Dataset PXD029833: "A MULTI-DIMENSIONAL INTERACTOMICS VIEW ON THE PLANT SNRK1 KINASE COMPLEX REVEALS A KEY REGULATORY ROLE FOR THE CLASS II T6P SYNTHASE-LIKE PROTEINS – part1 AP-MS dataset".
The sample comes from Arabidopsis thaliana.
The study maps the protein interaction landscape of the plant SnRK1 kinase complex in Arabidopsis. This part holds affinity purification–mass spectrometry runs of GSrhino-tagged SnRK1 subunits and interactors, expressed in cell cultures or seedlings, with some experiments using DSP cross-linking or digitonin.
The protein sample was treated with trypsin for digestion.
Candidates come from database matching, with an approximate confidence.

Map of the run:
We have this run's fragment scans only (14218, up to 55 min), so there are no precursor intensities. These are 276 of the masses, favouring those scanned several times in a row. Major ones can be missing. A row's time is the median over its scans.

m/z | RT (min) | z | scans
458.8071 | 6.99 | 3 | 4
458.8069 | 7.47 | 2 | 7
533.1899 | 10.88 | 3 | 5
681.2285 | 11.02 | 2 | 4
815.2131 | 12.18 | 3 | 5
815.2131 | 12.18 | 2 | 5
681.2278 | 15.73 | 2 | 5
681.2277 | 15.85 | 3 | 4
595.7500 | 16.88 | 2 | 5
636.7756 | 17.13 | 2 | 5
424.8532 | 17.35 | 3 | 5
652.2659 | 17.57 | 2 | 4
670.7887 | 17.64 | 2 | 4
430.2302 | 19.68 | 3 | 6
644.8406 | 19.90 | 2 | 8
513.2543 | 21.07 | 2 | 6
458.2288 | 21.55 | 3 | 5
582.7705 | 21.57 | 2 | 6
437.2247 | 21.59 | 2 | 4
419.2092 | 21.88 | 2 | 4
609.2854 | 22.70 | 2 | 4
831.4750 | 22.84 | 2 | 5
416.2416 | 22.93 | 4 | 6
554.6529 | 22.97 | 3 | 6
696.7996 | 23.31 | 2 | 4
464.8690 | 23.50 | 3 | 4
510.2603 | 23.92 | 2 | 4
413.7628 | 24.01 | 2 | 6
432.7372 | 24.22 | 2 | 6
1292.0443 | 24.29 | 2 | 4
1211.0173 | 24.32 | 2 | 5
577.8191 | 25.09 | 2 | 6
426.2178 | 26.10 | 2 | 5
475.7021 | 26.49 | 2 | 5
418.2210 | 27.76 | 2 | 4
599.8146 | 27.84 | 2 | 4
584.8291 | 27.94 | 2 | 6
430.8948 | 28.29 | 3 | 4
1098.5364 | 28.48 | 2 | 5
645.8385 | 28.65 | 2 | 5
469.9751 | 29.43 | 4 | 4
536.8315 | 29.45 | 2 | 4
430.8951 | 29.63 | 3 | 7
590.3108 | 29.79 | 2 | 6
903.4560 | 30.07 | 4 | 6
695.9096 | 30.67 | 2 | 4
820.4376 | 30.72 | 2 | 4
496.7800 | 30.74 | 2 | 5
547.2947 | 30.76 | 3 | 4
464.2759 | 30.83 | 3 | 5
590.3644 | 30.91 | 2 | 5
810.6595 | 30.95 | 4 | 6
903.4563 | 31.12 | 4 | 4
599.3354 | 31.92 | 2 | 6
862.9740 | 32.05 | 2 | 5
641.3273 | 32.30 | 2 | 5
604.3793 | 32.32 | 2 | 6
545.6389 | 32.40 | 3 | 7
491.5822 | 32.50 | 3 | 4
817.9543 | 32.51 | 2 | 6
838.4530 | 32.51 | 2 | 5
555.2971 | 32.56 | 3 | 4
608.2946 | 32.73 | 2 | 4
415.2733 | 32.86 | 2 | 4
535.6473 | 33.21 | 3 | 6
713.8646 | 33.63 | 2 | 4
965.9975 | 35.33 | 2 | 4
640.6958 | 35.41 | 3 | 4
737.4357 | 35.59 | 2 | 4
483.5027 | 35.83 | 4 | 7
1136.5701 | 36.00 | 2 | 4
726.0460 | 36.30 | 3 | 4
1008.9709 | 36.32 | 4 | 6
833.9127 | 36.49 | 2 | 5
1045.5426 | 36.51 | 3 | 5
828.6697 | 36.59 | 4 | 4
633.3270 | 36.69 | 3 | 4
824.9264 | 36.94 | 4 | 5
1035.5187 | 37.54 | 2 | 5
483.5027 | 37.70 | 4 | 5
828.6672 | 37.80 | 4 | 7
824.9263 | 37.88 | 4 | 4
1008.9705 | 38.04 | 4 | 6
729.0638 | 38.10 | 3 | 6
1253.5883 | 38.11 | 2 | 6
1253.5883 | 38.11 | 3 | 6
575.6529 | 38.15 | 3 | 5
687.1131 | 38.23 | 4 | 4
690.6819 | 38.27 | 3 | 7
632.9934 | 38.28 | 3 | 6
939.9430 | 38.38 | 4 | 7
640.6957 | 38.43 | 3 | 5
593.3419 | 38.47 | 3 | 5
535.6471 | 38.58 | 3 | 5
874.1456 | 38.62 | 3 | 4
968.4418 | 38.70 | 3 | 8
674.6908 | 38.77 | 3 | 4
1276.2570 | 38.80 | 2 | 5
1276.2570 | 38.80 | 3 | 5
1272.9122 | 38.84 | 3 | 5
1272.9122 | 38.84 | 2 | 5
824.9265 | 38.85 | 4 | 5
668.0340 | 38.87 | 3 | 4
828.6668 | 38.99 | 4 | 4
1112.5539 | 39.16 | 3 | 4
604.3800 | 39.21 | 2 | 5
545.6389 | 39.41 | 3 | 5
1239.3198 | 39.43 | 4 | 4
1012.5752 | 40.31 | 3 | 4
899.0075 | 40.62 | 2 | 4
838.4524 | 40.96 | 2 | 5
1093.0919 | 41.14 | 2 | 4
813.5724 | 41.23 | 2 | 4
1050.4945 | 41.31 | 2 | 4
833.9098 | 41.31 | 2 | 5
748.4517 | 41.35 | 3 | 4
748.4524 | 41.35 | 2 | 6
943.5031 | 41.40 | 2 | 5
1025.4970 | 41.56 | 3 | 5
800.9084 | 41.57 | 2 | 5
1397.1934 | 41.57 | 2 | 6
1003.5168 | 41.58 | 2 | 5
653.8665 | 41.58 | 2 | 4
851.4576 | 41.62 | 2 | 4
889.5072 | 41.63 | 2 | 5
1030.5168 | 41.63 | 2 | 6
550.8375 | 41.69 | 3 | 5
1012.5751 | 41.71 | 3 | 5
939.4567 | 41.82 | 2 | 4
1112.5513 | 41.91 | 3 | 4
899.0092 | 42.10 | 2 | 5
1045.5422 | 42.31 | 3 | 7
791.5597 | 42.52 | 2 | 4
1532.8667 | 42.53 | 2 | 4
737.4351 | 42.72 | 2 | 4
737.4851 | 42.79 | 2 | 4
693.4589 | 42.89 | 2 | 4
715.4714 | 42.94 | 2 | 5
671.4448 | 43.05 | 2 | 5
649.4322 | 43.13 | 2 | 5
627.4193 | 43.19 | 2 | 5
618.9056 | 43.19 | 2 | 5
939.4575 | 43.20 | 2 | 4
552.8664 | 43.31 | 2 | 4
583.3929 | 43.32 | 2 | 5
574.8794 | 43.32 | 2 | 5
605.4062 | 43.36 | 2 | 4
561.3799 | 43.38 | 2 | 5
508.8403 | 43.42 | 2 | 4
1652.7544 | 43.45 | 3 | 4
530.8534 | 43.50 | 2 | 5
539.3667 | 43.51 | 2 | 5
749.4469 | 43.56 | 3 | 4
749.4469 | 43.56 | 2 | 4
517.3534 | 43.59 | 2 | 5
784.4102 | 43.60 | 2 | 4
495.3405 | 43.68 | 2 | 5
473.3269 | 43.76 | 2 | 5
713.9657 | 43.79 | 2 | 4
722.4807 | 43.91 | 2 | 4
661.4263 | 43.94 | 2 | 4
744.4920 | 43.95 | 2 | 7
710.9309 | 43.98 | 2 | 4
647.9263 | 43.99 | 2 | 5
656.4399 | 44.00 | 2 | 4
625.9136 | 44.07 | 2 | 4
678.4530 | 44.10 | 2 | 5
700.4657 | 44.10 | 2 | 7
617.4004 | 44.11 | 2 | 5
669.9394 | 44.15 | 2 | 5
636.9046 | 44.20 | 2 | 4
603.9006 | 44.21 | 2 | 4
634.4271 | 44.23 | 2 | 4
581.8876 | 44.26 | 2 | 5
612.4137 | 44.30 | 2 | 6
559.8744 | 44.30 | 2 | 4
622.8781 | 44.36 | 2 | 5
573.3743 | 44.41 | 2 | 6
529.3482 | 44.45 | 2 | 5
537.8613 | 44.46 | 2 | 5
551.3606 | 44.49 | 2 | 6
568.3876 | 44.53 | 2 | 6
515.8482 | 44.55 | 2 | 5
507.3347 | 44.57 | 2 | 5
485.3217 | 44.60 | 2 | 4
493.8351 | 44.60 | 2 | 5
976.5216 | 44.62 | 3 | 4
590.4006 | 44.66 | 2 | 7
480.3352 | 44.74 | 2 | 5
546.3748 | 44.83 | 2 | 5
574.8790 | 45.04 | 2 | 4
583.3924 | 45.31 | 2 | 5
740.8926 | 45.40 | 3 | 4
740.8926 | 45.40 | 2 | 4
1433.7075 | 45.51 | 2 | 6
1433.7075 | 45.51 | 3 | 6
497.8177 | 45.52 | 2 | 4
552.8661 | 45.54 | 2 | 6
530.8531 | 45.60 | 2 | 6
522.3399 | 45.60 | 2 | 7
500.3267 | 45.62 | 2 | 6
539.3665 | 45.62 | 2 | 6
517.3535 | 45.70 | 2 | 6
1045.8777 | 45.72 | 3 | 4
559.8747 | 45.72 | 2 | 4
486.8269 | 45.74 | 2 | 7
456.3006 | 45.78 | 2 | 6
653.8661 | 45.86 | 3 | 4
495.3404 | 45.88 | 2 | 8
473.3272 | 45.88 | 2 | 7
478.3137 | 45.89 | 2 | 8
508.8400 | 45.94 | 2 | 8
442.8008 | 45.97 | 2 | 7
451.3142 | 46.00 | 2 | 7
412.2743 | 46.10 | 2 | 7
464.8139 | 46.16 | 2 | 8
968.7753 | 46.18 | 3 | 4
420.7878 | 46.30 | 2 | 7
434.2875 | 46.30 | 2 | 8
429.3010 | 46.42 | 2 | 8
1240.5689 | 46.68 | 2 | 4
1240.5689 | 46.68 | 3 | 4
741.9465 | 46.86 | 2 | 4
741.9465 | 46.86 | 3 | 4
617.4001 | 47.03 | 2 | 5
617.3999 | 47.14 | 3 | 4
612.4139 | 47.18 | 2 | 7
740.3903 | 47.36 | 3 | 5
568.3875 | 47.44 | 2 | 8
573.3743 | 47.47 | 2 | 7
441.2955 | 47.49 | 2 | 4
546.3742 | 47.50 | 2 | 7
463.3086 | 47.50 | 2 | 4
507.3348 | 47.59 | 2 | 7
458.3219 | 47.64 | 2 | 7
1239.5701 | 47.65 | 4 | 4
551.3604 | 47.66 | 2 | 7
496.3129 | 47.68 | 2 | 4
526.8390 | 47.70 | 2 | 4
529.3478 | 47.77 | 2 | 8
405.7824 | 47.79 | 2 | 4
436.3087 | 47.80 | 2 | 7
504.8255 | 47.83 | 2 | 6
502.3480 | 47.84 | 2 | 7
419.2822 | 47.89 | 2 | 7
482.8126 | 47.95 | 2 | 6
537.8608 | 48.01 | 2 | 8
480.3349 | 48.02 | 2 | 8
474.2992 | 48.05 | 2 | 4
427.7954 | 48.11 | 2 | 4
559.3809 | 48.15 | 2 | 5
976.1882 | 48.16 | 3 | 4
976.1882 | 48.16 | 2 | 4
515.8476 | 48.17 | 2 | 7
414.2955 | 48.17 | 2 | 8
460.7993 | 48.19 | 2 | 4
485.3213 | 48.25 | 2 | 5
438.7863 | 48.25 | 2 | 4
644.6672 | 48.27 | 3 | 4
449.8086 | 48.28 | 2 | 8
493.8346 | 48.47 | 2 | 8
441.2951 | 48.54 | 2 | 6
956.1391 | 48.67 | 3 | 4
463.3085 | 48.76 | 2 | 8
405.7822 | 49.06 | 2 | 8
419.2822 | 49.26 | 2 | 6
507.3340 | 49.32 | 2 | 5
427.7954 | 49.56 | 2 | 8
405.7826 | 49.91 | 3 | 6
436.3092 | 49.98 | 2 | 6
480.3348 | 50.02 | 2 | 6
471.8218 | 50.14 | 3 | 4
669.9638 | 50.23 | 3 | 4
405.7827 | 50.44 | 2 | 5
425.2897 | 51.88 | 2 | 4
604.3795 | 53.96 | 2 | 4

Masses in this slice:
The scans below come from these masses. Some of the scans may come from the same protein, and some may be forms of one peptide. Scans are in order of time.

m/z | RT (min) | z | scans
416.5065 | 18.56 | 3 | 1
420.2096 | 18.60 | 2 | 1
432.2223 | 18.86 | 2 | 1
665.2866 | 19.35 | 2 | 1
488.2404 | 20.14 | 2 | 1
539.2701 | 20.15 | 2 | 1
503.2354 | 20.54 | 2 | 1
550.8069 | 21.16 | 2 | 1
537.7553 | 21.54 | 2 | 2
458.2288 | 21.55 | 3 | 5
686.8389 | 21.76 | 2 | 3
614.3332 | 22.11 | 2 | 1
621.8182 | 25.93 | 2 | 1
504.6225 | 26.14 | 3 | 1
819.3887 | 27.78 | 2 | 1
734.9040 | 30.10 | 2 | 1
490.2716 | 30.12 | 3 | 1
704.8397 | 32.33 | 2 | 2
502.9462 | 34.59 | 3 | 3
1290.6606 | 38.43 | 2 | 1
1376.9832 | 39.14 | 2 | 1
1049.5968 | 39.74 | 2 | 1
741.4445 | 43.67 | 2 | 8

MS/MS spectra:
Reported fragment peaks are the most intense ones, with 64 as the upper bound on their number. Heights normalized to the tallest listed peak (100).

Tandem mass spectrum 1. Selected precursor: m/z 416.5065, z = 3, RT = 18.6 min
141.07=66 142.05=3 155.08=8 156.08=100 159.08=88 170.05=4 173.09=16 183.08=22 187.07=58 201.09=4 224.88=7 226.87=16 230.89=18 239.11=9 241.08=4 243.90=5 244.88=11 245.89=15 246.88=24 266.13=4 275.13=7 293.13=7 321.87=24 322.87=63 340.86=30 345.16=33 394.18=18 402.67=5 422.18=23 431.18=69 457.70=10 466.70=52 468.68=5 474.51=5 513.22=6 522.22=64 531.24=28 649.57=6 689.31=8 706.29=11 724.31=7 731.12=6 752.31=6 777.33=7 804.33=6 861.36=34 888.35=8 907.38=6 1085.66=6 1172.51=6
Fragment ions: 156.08 y1+, 159.08 a2+, 431.18 y8++, 522.22 y10-H2O++, 187.07 b2+, 466.70 y9++, 861.36 y8+, 345.16 y6++, 531.24 y4+, 422.18 y8-H2O++, 183.08 EA-H2O internal, 394.18 y3+, 173.09 EA-CO internal, 457.70 y9-H2O++, 239.11 TH internal, 689.31 y6+, 275.13 y2-H2O+, 293.13 y2+, 804.33 y7+, 513.22 y4-H2O+, 402.67 y7++, 266.13 y4++, 201.09 EA internal
Rank 1: GEEAGDGTHTHH
Confidence in the match: 99%
Source protein: hypothetical protein (AXX17_At2g45470, A0A178VQ28)

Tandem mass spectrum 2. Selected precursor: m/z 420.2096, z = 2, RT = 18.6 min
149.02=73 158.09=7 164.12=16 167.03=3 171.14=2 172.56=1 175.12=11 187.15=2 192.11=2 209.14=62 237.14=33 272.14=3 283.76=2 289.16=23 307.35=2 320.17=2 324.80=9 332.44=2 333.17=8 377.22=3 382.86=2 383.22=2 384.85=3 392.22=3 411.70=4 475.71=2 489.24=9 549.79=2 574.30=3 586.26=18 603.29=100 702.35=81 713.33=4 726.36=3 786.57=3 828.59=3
Fragment ions: 603.29 y5+, 702.35 y6+, 209.14 a2+, 237.14 b2+, 289.16 y2+, 586.26 y5-NH3+, 175.12 y1+, 489.24 y4+, 333.17 b3-H2O+, 158.09 y1-NH3+, 272.14 y2-NH3+
Rank 1: HVNAENR
Confidence in the match: 99%
Source protein: At4g01000 (At4g01000, Q9SV28)

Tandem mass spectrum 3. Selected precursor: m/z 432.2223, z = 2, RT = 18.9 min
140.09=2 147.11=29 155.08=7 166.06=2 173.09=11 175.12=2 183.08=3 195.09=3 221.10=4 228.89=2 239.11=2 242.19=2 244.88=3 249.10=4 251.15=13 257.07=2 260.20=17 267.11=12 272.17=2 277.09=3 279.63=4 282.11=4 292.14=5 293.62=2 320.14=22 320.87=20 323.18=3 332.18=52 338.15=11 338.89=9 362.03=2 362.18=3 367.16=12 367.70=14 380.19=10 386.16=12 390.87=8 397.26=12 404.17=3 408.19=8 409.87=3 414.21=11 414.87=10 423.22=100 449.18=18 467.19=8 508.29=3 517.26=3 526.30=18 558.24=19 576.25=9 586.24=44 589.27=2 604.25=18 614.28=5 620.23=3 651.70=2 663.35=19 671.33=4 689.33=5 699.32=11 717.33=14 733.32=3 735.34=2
Fragment ions: 423.22 parent-H2O++, 332.18 y5++, 586.24 b5-H2O+, 147.11 y1+, 320.14 b3-H2O+, 663.35 y5+, 526.30 y4+, 604.25 b5+, 449.18 b4-H2O+, 260.20 y2+, 367.70 y6++, 717.33 b6+, 251.15 HL internal, 267.11 HE internal, 397.26 y3+, 386.16 HEH-H2O internal, 173.09 a2+, 338.15 b3+, 699.32 b6-H2O+, 380.19 EHL internal, 576.25 a5+, 467.19 b4+, 689.33 a6+, 249.10 HE-H2O internal, 362.18 EHL-H2O internal, 404.17 HEH internal, 323.18 y5-H2O++, 508.29 y4-H2O+, 183.08 b2-H2O+, 242.19 y2-H2O+, 239.11 HE-CO internal, 293.62 b5-H2O++
Rank 1: EAHEHLK
Confidence in the match: 99%
Source protein: Calmodulin-binding transcription activator 5 (CAMTA5, O23463) (or a close relative)

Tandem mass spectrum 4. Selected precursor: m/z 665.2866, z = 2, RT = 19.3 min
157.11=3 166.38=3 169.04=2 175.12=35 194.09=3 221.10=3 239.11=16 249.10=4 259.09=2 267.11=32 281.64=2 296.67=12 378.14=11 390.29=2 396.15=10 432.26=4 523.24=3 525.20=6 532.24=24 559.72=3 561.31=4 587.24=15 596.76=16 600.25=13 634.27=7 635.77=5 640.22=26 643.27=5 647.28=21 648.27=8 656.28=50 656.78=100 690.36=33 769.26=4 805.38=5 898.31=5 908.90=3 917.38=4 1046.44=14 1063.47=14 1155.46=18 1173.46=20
Fragment ions: 656.78 parent-NH3++, 656.28 parent-H2O++, 175.12 y1+, 690.36 y5+, 267.11 b2+, 640.22 b5+, 532.24 y8++, 1155.46 b9+, 596.76 y9++, 239.11 a2+, 1046.44 y8-NH3+, 1063.47 y8+, 378.14 b3-H2O+, 396.15 b3+, 525.20 b4+, 805.38 y6+, 898.31 b7+, 769.26 b6+, 249.10 b2-H2O+, 432.26 y3+, 561.31 y4+, 917.38 y7-NH3+, 157.11 y1-H2O+
Rank 1: HEEEDEETRR
Confidence in the match: 99%
Source protein: Zinc finger CCCH domain-containing protein 42 (At3g47120, Q9SD61)

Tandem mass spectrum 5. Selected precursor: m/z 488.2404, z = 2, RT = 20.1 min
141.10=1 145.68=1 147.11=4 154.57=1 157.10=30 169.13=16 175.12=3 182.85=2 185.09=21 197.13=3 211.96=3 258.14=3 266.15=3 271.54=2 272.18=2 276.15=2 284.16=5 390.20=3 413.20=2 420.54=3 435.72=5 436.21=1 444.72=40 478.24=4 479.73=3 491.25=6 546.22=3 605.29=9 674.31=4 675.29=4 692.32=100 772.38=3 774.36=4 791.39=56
Fragment ions: 692.32 y6+, 791.39 y7+, 157.10 a2+, 185.09 b2+, 605.29 y5+, 284.16 b3+, 674.31 y6-H2O+, 675.29 y6-NH3+, 774.36 y7-NH3+, 479.73 parent-NH3++, 175.12 y1+, 266.15 b3-H2O+
Rank 1: PSVSTEAER
Confidence in the match: 95%
Source protein: Probable beta-1,3-galactosyltransferase 3 (B3GALT3, Q9ZV71)

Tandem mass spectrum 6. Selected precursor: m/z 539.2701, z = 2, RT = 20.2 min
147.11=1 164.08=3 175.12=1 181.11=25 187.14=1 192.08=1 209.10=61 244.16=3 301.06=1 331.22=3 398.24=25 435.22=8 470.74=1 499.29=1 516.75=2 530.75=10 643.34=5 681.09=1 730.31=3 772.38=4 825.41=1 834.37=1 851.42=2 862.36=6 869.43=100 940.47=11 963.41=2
Fragment ions: 869.43 y9+, 209.10 b2+, 181.11 a2+, 398.24 y4+, 940.47 y10+, 530.75 parent-NH3++, 435.22 y9++, 643.34 y7+, 772.38 y8+, 244.16 y2+, 851.42 y9-H2O+, 499.29 y5+, 834.37 b9+, 147.11 y1+, 470.74 y10++
Rank 1: HAPEGSTPGPK
Confidence in the match: 99%
Source protein: Probable pre-mRNA-splicing factor ATP-dependent RNA helicase DEAH9 (At4g18465, F4JRJ6)

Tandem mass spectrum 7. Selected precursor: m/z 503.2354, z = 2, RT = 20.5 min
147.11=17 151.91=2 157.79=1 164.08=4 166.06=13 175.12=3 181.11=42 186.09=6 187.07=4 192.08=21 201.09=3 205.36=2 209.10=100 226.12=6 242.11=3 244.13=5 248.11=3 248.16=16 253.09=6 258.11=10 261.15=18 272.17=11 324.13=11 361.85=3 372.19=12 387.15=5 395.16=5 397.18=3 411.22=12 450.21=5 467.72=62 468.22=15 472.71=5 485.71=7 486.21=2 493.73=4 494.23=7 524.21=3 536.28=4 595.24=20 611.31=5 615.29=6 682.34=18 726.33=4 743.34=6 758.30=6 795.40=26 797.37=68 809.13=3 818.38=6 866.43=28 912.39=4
Fragment ions: 209.10 b2+, 797.37 y7+, 467.72 y8++, 181.11 a2+, 595.24 b6+, 682.34 y6+, 147.11 y1+, 248.16 y2+, 411.22 y3+, 324.13 b3+, 258.11 DAA internal, 494.23 parent-H2O++, 758.30 b7+, 253.09 HD internal, 387.15 DAAE internal, 395.16 b4+, 611.31 y5+, 187.07 DA internal, 201.09 AE internal
Rank 1: AHDAAEYTK
Confidence in the match: 99%
Source protein: Late embryogenesis abundant protein 7 (LEA7, Q96270)

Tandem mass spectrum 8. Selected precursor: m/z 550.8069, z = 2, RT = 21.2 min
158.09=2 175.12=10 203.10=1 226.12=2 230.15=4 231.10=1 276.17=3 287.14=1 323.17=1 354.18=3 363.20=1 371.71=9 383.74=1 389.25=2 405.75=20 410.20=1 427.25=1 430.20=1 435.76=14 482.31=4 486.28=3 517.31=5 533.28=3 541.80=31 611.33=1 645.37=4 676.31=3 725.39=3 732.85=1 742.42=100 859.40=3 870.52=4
Fragment ions: 742.42 y6+, 541.80 parent-H2O++, 435.76 y7++, 175.12 y1+, 371.71 y6++, 517.31 y4+, 230.15 TK internal, 870.52 y7+, 645.37 y5+, 276.17 y2+, 725.39 y6-NH3+, 354.18 PQQ internal, 486.28 y8++, 389.25 y3+, 226.12 PQ internal, 203.10 a2+, 231.10 b2+, 427.25 y7-NH3++, 363.20 y6-NH3++
Rank 1: ETKPQQLTR
Confidence in the match: 99%
Source protein: Kinesin-like protein KIN-5C (KIN5C, P82266)

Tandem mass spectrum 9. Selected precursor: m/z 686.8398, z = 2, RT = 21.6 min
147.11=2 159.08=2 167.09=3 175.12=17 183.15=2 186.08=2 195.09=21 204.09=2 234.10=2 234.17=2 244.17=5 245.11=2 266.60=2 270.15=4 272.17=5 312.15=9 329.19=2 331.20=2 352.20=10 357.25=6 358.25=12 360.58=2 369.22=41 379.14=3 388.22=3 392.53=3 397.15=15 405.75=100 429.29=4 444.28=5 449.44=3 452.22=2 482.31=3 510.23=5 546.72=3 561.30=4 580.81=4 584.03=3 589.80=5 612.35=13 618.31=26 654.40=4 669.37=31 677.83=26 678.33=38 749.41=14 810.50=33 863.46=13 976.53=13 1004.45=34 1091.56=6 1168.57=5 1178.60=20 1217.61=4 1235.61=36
Fragment ions: 369.22 y3+, 678.33 parent-NH3++, 1235.61 y12+, 1004.45 b10+, 677.83 parent-H2O++, 618.31 y12++, 195.09 b2+, 1178.60 y11+, 175.12 y1+, 397.15 b4+, 749.41 y7+, 863.46 y8+, 612.35 y6+, 976.53 y9+, 352.20 y3-NH3+, 1091.56 y10+, 272.17 y2+, 510.23 b5+, 589.80 y11++, 1217.61 y12-H2O+, 379.14 b4-H2O+, 167.09 a2+
Rank 1: HGSDLNHSGVPPR
Confidence in the match: 99%
Source protein: RNA-binding protein-like protein (At4g28990, F4JM55)

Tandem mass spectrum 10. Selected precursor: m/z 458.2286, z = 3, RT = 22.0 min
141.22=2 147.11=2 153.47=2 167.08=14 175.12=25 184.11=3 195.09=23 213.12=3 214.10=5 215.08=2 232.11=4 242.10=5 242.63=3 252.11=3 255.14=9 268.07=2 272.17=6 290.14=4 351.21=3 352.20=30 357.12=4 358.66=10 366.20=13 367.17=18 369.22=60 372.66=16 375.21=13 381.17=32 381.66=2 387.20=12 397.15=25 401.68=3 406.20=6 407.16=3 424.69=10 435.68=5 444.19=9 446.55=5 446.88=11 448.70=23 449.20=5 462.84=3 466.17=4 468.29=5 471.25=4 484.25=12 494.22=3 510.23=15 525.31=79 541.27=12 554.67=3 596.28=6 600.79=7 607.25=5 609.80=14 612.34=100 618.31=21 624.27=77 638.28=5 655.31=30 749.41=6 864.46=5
Same neutral mass as scan 9, in a different charge state and at about the same time. The peaks in common include scan 9's b4+, b5+, y1+, y2+, y3+, y6+, y7+ and y12++.
Fragment ions: 612.34 y6+, 525.31 y5+, 624.27 b6+, 369.22 y3+, 381.17 b7++, 352.20 y3-NH3+, 397.15 b4+, 175.12 y1+, 195.09 b2+, 618.31 y12++, 372.66 b7-NH3++, 510.23 b5+, 609.80 y12-NH3++, 366.20 y7-H2O++, 375.21 y7++, 424.69 b8++, 255.14 y2-NH3+, 444.19 b9-H2O++, 749.41 y7+, 272.17 y2+, 596.28 a6+, 607.25 b6-NH3+, 468.29 y4+, 494.22 b10-NH3++, 252.11 NH internal
Rank 1: HGSDLNHSGVPPR
Confidence in the match: 99%
Source protein: RNA-binding protein-like protein (At4g28990, F4JM55)

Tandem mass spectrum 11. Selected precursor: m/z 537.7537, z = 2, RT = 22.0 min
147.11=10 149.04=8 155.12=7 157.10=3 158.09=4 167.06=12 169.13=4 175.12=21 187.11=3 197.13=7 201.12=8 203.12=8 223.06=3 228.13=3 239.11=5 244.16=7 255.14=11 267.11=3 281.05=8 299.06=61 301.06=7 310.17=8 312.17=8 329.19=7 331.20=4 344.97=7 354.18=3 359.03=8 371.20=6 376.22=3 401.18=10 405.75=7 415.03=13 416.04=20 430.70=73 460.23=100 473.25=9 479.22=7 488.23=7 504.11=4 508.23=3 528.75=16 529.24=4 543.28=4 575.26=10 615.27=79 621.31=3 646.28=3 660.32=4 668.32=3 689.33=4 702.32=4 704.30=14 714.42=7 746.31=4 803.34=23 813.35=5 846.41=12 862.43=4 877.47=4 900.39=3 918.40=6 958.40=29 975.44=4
Fragment ions: 460.23 y4+, 615.27 b5+, 430.70 y7++, 958.40 y8-NH3+, 803.34 b7+, 175.12 y1+, 528.75 parent-H2O++, 704.30 y6+, 255.14 y2-NH3+, 401.18 DRE internal, 575.26 y5+, 312.17 y3-NH3+, 329.19 y3+, 488.23 y8++, 371.20 b3+, 529.24 parent-NH3++, 746.31 b6+, 158.09 y1-NH3+, 975.44 y8+, 900.39 b8+, 354.18 b3-NH3+, 187.11 a2+
Rank 1: VDREDMGPR
Confidence in the match: 99%
Source protein: Zinc finger CCCH domain-containing protein 42 (At3g47120, Q9SD61)

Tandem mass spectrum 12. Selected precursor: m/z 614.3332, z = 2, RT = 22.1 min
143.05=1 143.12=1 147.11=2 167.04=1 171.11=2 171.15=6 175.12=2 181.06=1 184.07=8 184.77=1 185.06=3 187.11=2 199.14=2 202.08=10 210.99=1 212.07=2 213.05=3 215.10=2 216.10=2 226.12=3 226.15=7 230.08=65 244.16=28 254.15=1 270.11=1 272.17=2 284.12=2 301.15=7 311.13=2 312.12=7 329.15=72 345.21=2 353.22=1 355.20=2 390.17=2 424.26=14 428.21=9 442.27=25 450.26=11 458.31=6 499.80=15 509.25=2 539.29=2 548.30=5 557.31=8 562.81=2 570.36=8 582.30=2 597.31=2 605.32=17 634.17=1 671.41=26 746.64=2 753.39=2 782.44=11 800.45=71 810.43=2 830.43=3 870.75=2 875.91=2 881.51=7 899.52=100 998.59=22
Fragment ions: 899.52 y8+, 329.15 b3+, 800.45 y7+, 230.08 b2+, 244.16 y2+, 671.41 y6+, 442.27 y4+, 998.59 y9+, 605.32 parent-H2O++, 499.80 y9++, 424.26 y4-H2O+, 450.26 y8++, 782.44 y7-H2O+, 202.08 a2+, 428.21 b4+, 557.31 y10++, 570.36 y5+, 881.51 y8-H2O+, 301.15 a3+, 226.15 y2-H2O+, 312.12 b3-NH3+, 171.15 VV-CO internal, 548.30 y10-H2O++, 213.05 b2-NH3+, 199.14 VV internal, 215.10 DV internal, 345.21 y3+, 187.11 DV-CO internal, 212.07 b2-H2O+, 147.11 y1+, 311.13 b3-H2O+
Rank 1: NDVVETKPTPK
Confidence in the match: 99%
Source protein: KRR1 family protein (At3g24080, F4J5D3)

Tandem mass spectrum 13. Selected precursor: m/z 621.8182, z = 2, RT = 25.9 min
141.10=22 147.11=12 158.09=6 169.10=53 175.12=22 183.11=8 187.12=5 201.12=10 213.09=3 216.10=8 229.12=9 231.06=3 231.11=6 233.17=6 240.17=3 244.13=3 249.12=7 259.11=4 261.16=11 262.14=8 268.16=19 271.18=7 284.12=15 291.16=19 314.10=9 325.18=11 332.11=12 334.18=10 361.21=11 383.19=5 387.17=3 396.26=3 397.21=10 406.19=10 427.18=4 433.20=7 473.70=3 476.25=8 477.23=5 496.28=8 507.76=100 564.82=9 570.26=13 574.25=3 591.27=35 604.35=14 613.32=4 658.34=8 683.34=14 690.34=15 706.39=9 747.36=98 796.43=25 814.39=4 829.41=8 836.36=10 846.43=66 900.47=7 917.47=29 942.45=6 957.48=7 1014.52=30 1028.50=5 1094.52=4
Fragment ions: 507.76 y11++, 747.36 y8+, 846.43 y9+, 169.10 PA internal, 591.27 y6+, 1014.52 y11+, 917.47 y10+, 141.10 PA-CO internal, 268.16 PAV internal, 291.16 y3+, 690.34 y7+, 284.12 DPA internal, 147.11 y1+, 325.18 PAVG internal, 397.21 b4+, 201.12 a2+, 406.19 y4+, 229.12 b2+, 829.41 y9-NH3+, 496.28 b5+, 383.19 DPAV internal, 477.23 y5+, 213.09 DP internal, 574.25 y6-NH3+
Rank 1: LDPAVGVNAN[Deamidated]SGK
Confidence in the match: 98%
Source protein: Cyclin-like protein (At1g70620, F4I6U7)

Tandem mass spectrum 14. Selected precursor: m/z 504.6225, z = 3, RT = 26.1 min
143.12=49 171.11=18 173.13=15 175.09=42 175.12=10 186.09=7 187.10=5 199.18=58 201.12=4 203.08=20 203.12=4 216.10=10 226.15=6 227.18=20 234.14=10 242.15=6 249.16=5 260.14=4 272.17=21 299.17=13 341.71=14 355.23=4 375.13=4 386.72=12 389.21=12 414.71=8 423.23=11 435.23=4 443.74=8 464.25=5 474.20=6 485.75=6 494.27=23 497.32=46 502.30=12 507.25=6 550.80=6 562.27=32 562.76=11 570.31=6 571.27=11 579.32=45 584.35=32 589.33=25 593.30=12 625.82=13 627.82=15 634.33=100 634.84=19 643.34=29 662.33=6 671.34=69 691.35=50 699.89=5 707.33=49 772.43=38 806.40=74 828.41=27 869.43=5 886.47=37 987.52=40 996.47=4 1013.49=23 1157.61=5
Fragment ions: 634.33 y12-H2O++, 199.18 a2+, 143.12 GL-CO internal, 497.32 y4+, 579.32 y11++, 987.52 y9+, 772.43 y7+, 886.47 y8+, 584.35 y5+, 643.34 y12++, 494.27 y9++, 272.17 y2+, 227.18 b2+, 634.84 y12-NH3++, 171.11 GL internal, 299.17 LQG internal, 386.72 y7++, 216.10 TN internal, 175.12 y1+, 443.74 y8++, 186.09 QG internal, 242.15 LQ internal, 485.75 y9-NH3++, 570.31 y11-H2O++, 550.80 y10++, 226.15 PK internal, 249.16 y4++, 699.89 y13++, 869.43 y8-NH3+, 1157.61 y11+, 355.23 b3+, 435.23 y8-NH3++
Rank 1: LLQGLTNTSSPKPR
Confidence in the match: 99%
Source protein: alpha,alpha-trehalose-phosphate synthase (UDP-forming) (AT9943_LOCUS4232, A0A7G2E345)

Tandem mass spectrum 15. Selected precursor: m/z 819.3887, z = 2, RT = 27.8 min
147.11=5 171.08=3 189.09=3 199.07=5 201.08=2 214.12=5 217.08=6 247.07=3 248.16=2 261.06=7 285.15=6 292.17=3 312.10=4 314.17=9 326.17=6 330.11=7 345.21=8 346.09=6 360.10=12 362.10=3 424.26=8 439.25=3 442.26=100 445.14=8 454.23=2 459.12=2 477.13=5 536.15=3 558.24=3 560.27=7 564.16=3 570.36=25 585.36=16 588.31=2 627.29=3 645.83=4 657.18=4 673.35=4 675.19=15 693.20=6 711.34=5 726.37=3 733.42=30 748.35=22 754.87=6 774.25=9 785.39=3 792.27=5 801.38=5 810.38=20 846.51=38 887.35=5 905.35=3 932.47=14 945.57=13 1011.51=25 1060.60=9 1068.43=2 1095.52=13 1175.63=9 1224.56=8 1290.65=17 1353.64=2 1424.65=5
Fragment ions: 442.26 y4+, 846.51 y7+, 733.42 y6+, 570.36 y5+, 810.38 parent-H2O++, 1290.65 y11+, 675.19 b6-H2O+, 945.57 y8+, 774.25 b7-H2O+, 1175.63 y10+, 1060.60 y9+, 345.21 y3+, 445.14 b4-H2O+, 424.26 y4-H2O+, 330.11 b3-H2O+, 754.87 y13++, 346.09 DDD internal, 217.08 b2+, 693.20 b6+, 199.07 b2-H2O+, 711.34 y12++, 477.13 MDDD internal, 792.27 b7+, 887.35 b8-H2O+, 147.11 y1+, 645.83 y11++, 905.35 b8+, 247.07 MD internal, 189.09 a2+, 362.10 MDD internal, 292.17 YK internal, 588.31 y10++, 248.16 y2+
Rank 1: ESMDDDVLYKPPTK
Confidence in the match: 99%
Source protein: Cyclin-like protein (At1g70620, F4I6U7)

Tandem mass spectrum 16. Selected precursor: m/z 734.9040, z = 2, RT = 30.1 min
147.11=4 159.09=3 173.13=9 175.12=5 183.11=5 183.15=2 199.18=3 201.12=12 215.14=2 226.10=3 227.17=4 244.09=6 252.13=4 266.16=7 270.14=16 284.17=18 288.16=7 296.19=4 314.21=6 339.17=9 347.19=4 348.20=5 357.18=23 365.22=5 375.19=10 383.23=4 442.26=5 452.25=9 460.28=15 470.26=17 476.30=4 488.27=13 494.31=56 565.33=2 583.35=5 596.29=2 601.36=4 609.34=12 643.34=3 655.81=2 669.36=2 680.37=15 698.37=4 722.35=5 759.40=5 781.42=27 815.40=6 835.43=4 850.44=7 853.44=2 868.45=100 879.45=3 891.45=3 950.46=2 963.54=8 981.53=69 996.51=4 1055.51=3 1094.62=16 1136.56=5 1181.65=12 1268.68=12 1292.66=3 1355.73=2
Fragment ions: 868.45 y8+, 981.53 y9+, 494.31 y4+, 781.42 y7+, 357.18 b4-H2O+, 284.17 y2+, 470.26 b5-H2O+, 270.14 b3-H2O+, 1094.62 y10+, 680.37 y6+, 460.28 a5+, 488.27 b5+, 1268.68 y12+, 201.12 b2+, 609.34 y5+, 1181.65 y11+, 375.19 b4+, 173.13 a2+, 266.16 y2-H2O+, 850.44 y8-H2O+, 288.16 b3+, 314.21 SLL internal, 348.20 PLH internal, 583.35 b6-H2O+, 183.11 b2-H2O+, 147.11 y1+, 476.30 y4-H2O+, 601.36 b6+, 296.19 SLL-H2O internal, 227.17 LL internal, 347.19 a4+, 199.18 LL-CO internal, 669.36 y13-H2O++
Rank 1: LSSSLLSTADPLHK
Confidence in the match: 99%
Source protein: Cyclin-like protein (At1g70620, F4I6U7)

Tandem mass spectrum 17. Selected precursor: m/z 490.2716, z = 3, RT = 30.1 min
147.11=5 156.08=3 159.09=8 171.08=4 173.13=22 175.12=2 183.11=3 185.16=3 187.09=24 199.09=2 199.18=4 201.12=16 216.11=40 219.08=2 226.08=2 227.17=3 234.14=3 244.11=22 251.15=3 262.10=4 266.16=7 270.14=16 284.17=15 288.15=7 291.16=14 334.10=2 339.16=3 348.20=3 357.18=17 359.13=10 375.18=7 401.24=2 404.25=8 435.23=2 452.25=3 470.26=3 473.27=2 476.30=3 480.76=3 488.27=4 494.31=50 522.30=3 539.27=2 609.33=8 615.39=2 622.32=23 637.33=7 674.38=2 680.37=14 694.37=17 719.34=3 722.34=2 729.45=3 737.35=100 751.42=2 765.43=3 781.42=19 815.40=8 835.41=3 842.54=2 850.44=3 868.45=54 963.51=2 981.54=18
Same neutral mass as scan 16, at another charge and at about the same time. Shared peaks include scan 16's y1+, y2+, y4+, y5+, y6+, y7+, y8+ and y9+.
Fragment ions: 868.45 y8+, 494.31 y4+, 173.13 a2+, 781.42 y7+, 981.54 y9+, 357.18 b4-H2O+, 270.14 b3-H2O+, 201.12 b2+, 284.17 y2+, 680.37 y6+, 609.33 y5+, 288.15 b3+, 375.18 b4+, 266.16 y2-H2O+, 147.11 y1+, 262.10 SSS internal, 488.27 b5+, 199.18 LL-CO internal, 470.26 b5-H2O+, 348.20 PLH internal, 183.11 b2-H2O+, 476.30 y4-H2O+, 227.17 LL internal, 850.44 y8-H2O+, 251.15 LH internal, 401.24 SSLL internal
Rank 1: LSSSLLSTADPLHK
Confidence in the match: 99%
Source protein: Cyclin-like protein (At1g70620, F4I6U7)

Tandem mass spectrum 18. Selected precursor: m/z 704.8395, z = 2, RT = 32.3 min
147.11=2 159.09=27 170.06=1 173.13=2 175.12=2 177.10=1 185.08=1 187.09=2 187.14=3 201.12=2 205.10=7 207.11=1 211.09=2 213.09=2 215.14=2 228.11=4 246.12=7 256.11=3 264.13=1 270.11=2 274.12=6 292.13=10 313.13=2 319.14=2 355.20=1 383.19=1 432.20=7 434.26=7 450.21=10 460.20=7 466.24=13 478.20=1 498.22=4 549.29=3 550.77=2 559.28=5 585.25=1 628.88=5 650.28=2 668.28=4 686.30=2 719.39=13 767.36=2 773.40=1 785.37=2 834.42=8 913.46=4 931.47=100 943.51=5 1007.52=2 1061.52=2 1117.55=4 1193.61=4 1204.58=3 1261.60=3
Fragment ions: 931.47 y9+, 159.09 Imm-W, 466.24 y9++, 719.39 y7+, 292.13 b3+, 834.42 y8+, 205.10 b2+, 460.20 b4-H2O+, 434.26 y4+, 274.12 b3-H2O+, 559.28 y10++, 498.22 PDGLD internal, 1117.55 y10+, 913.46 y9-H2O+, 1261.60 y12+, 1204.58 y11+, 549.29 y5+, 187.09 b2-H2O+, 147.11 y1+, 201.12 TV internal, 550.77 y10-NH3++, 213.09 PD internal, 270.11 PDG internal, 173.13 TV-CO internal, 383.19 PDGL internal, 177.10 a2+, 585.25 PDGLDS internal, 264.13 a3+
Rank 1: FGSWPDGLDSTVK
Confidence in the match: 99%
Source protein: Aha1 domain-containing protein (MEC18.18, Q9LHL7)

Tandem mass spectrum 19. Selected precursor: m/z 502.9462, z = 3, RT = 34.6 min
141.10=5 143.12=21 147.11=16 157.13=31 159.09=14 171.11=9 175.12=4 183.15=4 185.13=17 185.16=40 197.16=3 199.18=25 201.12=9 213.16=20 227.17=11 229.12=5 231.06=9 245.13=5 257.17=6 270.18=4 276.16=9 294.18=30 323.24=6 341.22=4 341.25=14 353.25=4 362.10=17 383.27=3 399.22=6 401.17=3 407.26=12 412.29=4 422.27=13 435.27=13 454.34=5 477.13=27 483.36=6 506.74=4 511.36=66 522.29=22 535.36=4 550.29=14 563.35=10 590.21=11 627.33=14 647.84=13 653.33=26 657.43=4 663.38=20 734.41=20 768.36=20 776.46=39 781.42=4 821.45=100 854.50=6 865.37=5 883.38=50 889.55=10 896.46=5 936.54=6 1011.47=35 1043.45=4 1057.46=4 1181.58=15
Fragment ions: no assignments
Rank 1: no peptide assigned

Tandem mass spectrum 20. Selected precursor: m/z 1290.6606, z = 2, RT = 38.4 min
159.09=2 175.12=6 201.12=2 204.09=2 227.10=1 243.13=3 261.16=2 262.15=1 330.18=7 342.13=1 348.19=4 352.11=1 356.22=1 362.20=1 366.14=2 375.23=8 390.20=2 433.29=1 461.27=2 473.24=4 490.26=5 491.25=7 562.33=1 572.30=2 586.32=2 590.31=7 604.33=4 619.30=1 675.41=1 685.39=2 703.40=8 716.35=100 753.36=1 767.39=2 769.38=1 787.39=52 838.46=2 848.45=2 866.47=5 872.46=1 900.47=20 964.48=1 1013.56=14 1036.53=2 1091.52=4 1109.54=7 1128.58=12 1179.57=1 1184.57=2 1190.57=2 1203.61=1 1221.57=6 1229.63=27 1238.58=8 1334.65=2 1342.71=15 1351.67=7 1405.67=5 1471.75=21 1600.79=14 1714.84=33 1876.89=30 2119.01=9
Fragment ions: 716.35 y6+, 787.39 y7+, 1714.84 y15+, 1229.63 y11+, 1471.75 y13+, 900.47 y8+, 1342.71 y12+, 1600.79 y14+, 1013.56 y9+, 1128.58 y10+, 1238.58 b10+, 375.23 y3+, 703.40 b6+, 590.31 b5+, 330.18 b3-H2O+, 1109.54 b9+, 491.25 TFLE internal, 1351.67 b11+, 175.12 y1+, 490.26 y4+, 866.47 b7+, 348.19 b3+, 243.13 LE internal, 390.20 FLE internal, 685.39 b6-H2O+, 848.45 b7-H2O+, 572.30 b5-H2O+, 261.16 FL internal, 461.27 b4+, 1334.65 b11-NH3+, 201.12 b2+, 227.10 PE internal, 262.15 y2+, 342.13 PED internal, 356.22 LEL internal, 675.41 a6+, 769.38 y7-H2O+, 362.20 TFL internal, 619.30 y5+
Rank 1: VTFLELYNEEITDLLAPEDLSR
Confidence in the match: 99%
Source protein: Kinesin-like protein KIN-5C (KIN5C, P82266)

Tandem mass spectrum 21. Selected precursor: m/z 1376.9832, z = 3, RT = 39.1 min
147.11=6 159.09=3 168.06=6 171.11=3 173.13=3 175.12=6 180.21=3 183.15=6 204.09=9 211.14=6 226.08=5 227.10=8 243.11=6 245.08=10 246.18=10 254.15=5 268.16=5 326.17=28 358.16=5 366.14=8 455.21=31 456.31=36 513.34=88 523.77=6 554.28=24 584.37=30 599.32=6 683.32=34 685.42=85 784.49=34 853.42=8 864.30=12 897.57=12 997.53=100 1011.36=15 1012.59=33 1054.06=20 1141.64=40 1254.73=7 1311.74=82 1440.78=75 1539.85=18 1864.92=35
Fragment ions: 997.53 y19++, 513.34 y5+, 685.42 y7+, 1311.74 y13+, 1440.78 y14+, 1141.64 y11+, 456.31 y4+, 683.32 PLDEVE internal, 784.49 y8+, 1012.59 y10+, 455.21 PLDE internal, 584.37 y6+, 326.17 PLD internal, 554.28 PLDEV internal, 1054.06 y20++, 1539.85 y15+, 1011.36 b8+, 864.30 b7+, 897.57 y9+, 245.08 DE internal, 246.18 y2+, 1254.73 y12+, 147.11 y1+, 211.14 LP internal, 183.15 LP-CO internal, 243.11 b2+, 268.16 GPL internal, 358.16 DEL internal, 226.08 b2-NH3+, 171.11 GL internal
Rank 1: NQDDFDEFSDVDELYSTLPLDEVEGLEDLVTAGPLVK selected as M+2
Confidence in the match: 99%
Source protein: Similarity to transcription regulator (Q9FK48)

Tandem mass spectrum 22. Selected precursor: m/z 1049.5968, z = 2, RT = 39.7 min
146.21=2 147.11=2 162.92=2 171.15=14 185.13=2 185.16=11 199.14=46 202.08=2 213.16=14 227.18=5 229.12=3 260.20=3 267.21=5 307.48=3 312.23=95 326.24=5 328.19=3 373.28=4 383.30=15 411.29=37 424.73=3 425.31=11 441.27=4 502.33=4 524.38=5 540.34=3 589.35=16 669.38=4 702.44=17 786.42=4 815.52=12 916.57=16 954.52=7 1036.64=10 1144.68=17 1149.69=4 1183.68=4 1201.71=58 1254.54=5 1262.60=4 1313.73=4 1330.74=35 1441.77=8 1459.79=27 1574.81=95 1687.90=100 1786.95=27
Fragment ions: 1687.90 y15+, 1574.81 y14+, 312.23 b3+, 1201.71 y11+, 199.14 b2+, 411.29 b4+, 1330.74 y12+, 1459.79 y13+, 1786.95 y16+, 1144.68 y10+, 702.44 y6+, 916.57 y8+, 589.35 y5+, 383.30 a4+, 171.15 a2+, 213.16 VL internal, 815.52 y7+, 185.16 VL-CO internal, 425.31 VLVI internal, 1441.77 y13-H2O+, 954.52 b9+, 524.38 b5+, 227.18 LL internal, 326.24 LVI internal, 502.33 y4+, 1183.68 y11-H2O+, 373.28 y3+, 441.27 LVID internal, 1313.73 y12-NH3+, 260.20 y2+, 328.19 VID internal, 229.12 ID internal, 147.11 y1+
Rank 1: VVLVIDEEGVETLLSELLK
Confidence in the match: 99%
Source protein: Protein ILITYHIA (ILA, F4I893)

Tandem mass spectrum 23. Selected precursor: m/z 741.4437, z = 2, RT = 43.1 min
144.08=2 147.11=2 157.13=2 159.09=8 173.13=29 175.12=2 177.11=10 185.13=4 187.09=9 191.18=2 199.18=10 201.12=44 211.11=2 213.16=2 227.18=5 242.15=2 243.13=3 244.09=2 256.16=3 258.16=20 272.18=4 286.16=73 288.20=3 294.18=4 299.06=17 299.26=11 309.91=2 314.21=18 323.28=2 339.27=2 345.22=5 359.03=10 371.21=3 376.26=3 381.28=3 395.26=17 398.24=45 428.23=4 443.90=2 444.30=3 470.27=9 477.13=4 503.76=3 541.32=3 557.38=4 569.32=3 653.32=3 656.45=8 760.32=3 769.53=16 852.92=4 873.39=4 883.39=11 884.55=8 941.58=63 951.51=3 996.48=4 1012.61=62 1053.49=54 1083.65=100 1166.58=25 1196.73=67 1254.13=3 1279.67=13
Fragment ions: 1083.65 y11+, 286.16 b2+, 1196.73 y12+, 941.58 y9+, 1012.61 y10+, 258.16 a2+, 769.53 y7+, 470.27 b4+, 656.45 y6+, 159.09 Imm-W, 884.55 y8+, 345.22 y3+, 185.13 IA internal, 557.38 y5+, 541.32 b5+, 371.21 WIA internal, 256.16 IAA internal, 444.30 y4+, 288.20 y2+, 213.16 IV internal, 175.12 y1+, 244.09 AGD internal
Rank 1: VWIAAGDIVLVGLR
Confidence in the match: 99%
Source protein: a variant or close relative of Eukaryotic translation initiation factor 4C (MXH1.2, F4K1D3)

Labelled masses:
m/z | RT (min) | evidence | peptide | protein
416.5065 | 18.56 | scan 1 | GEEAGDGTHTHH | hypothetical protein (A0A178VQ28)
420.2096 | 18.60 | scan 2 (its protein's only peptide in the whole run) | HVNAENR | At4g01000 (Q9SV28) (rests on one peptide)
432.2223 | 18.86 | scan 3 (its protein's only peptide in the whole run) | EAHEHLK | CAMTA5 (or a close relative) (rests on one peptide)
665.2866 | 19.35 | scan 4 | HEEEDEETRR | At3g47120
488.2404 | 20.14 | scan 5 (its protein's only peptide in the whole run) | PSVSTEAER | B3GALT3 (rests on one peptide)
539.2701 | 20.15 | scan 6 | HAPEGSTPGPK | At4g18465
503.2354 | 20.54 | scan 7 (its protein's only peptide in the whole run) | AHDAAEYTK | LEA7 (rests on one peptide)
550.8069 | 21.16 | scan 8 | ETKPQQLTR | KIN5C
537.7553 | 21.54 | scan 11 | VDREDMGPR | At3g47120
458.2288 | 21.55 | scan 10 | HGSDLNHSGVPPR | RNA-binding protein-like protein (F4JM55)
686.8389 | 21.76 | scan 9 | HGSDLNHSGVPPR | RNA-binding protein-like protein (F4JM55)
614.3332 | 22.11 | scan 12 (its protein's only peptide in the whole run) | NDVVETKPTPK | KRR1 family protein (F4J5D3) (rests on one peptide)
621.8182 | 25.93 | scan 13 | LDPAVGVNAN[Deamidated]SGK | Cyclin-like protein (F4I6U7)
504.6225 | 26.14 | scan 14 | LLQGLTNTSSPKPR | alpha,alpha-trehalose-phosphate synthase (UDP-forming) (A0A7G2E345)
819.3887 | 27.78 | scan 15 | ESMDDDVLYKPPTK | Cyclin-like protein (F4I6U7)
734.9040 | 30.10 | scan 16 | LSSSLLSTADPLHK | Cyclin-like protein (F4I6U7)
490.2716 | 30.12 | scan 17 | LSSSLLSTADPLHK | Cyclin-like protein (F4I6U7)
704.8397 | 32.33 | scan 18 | FGSWPDGLDSTVK | MEC18.18
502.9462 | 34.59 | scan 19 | unknown | -
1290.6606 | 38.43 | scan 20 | VTFLELYNEEITDLLAPEDLSR | KIN5C
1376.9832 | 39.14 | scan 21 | NQDDFDEFSDVDELYSTLPLDEVEGLEDLVTAGPLVK selected as M+2 | Similarity to transcription regulator (Q9FK48)
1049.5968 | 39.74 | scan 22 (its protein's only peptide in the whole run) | VVLVIDEEGVETLLSELLK | ILA (rests on one peptide)
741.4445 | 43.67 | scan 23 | VWIAAGDIVLVGLR | a variant or close relative of MXH1.2

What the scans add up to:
- Scans 4 and 11: 2 peptides of Zinc finger CCCH domain-containing protein 42 (At3g47120, Q9SD61). These scans cover residues 118-127 and 273-281 of its 352 residues.
- Scans 8 and 20: 2 peptides of Kinesin-like protein KIN-5C (KIN5C, P82266). These scans cover residues 152-173 and 994-1002 of its 1009 residues.
- Scans 13, 15, 16 and 17: 3 peptides of Cyclin-like protein (At1g70620, F4I6U7). These scans cover residues 417-430, 507-520 and 603-615 of its 957 residues.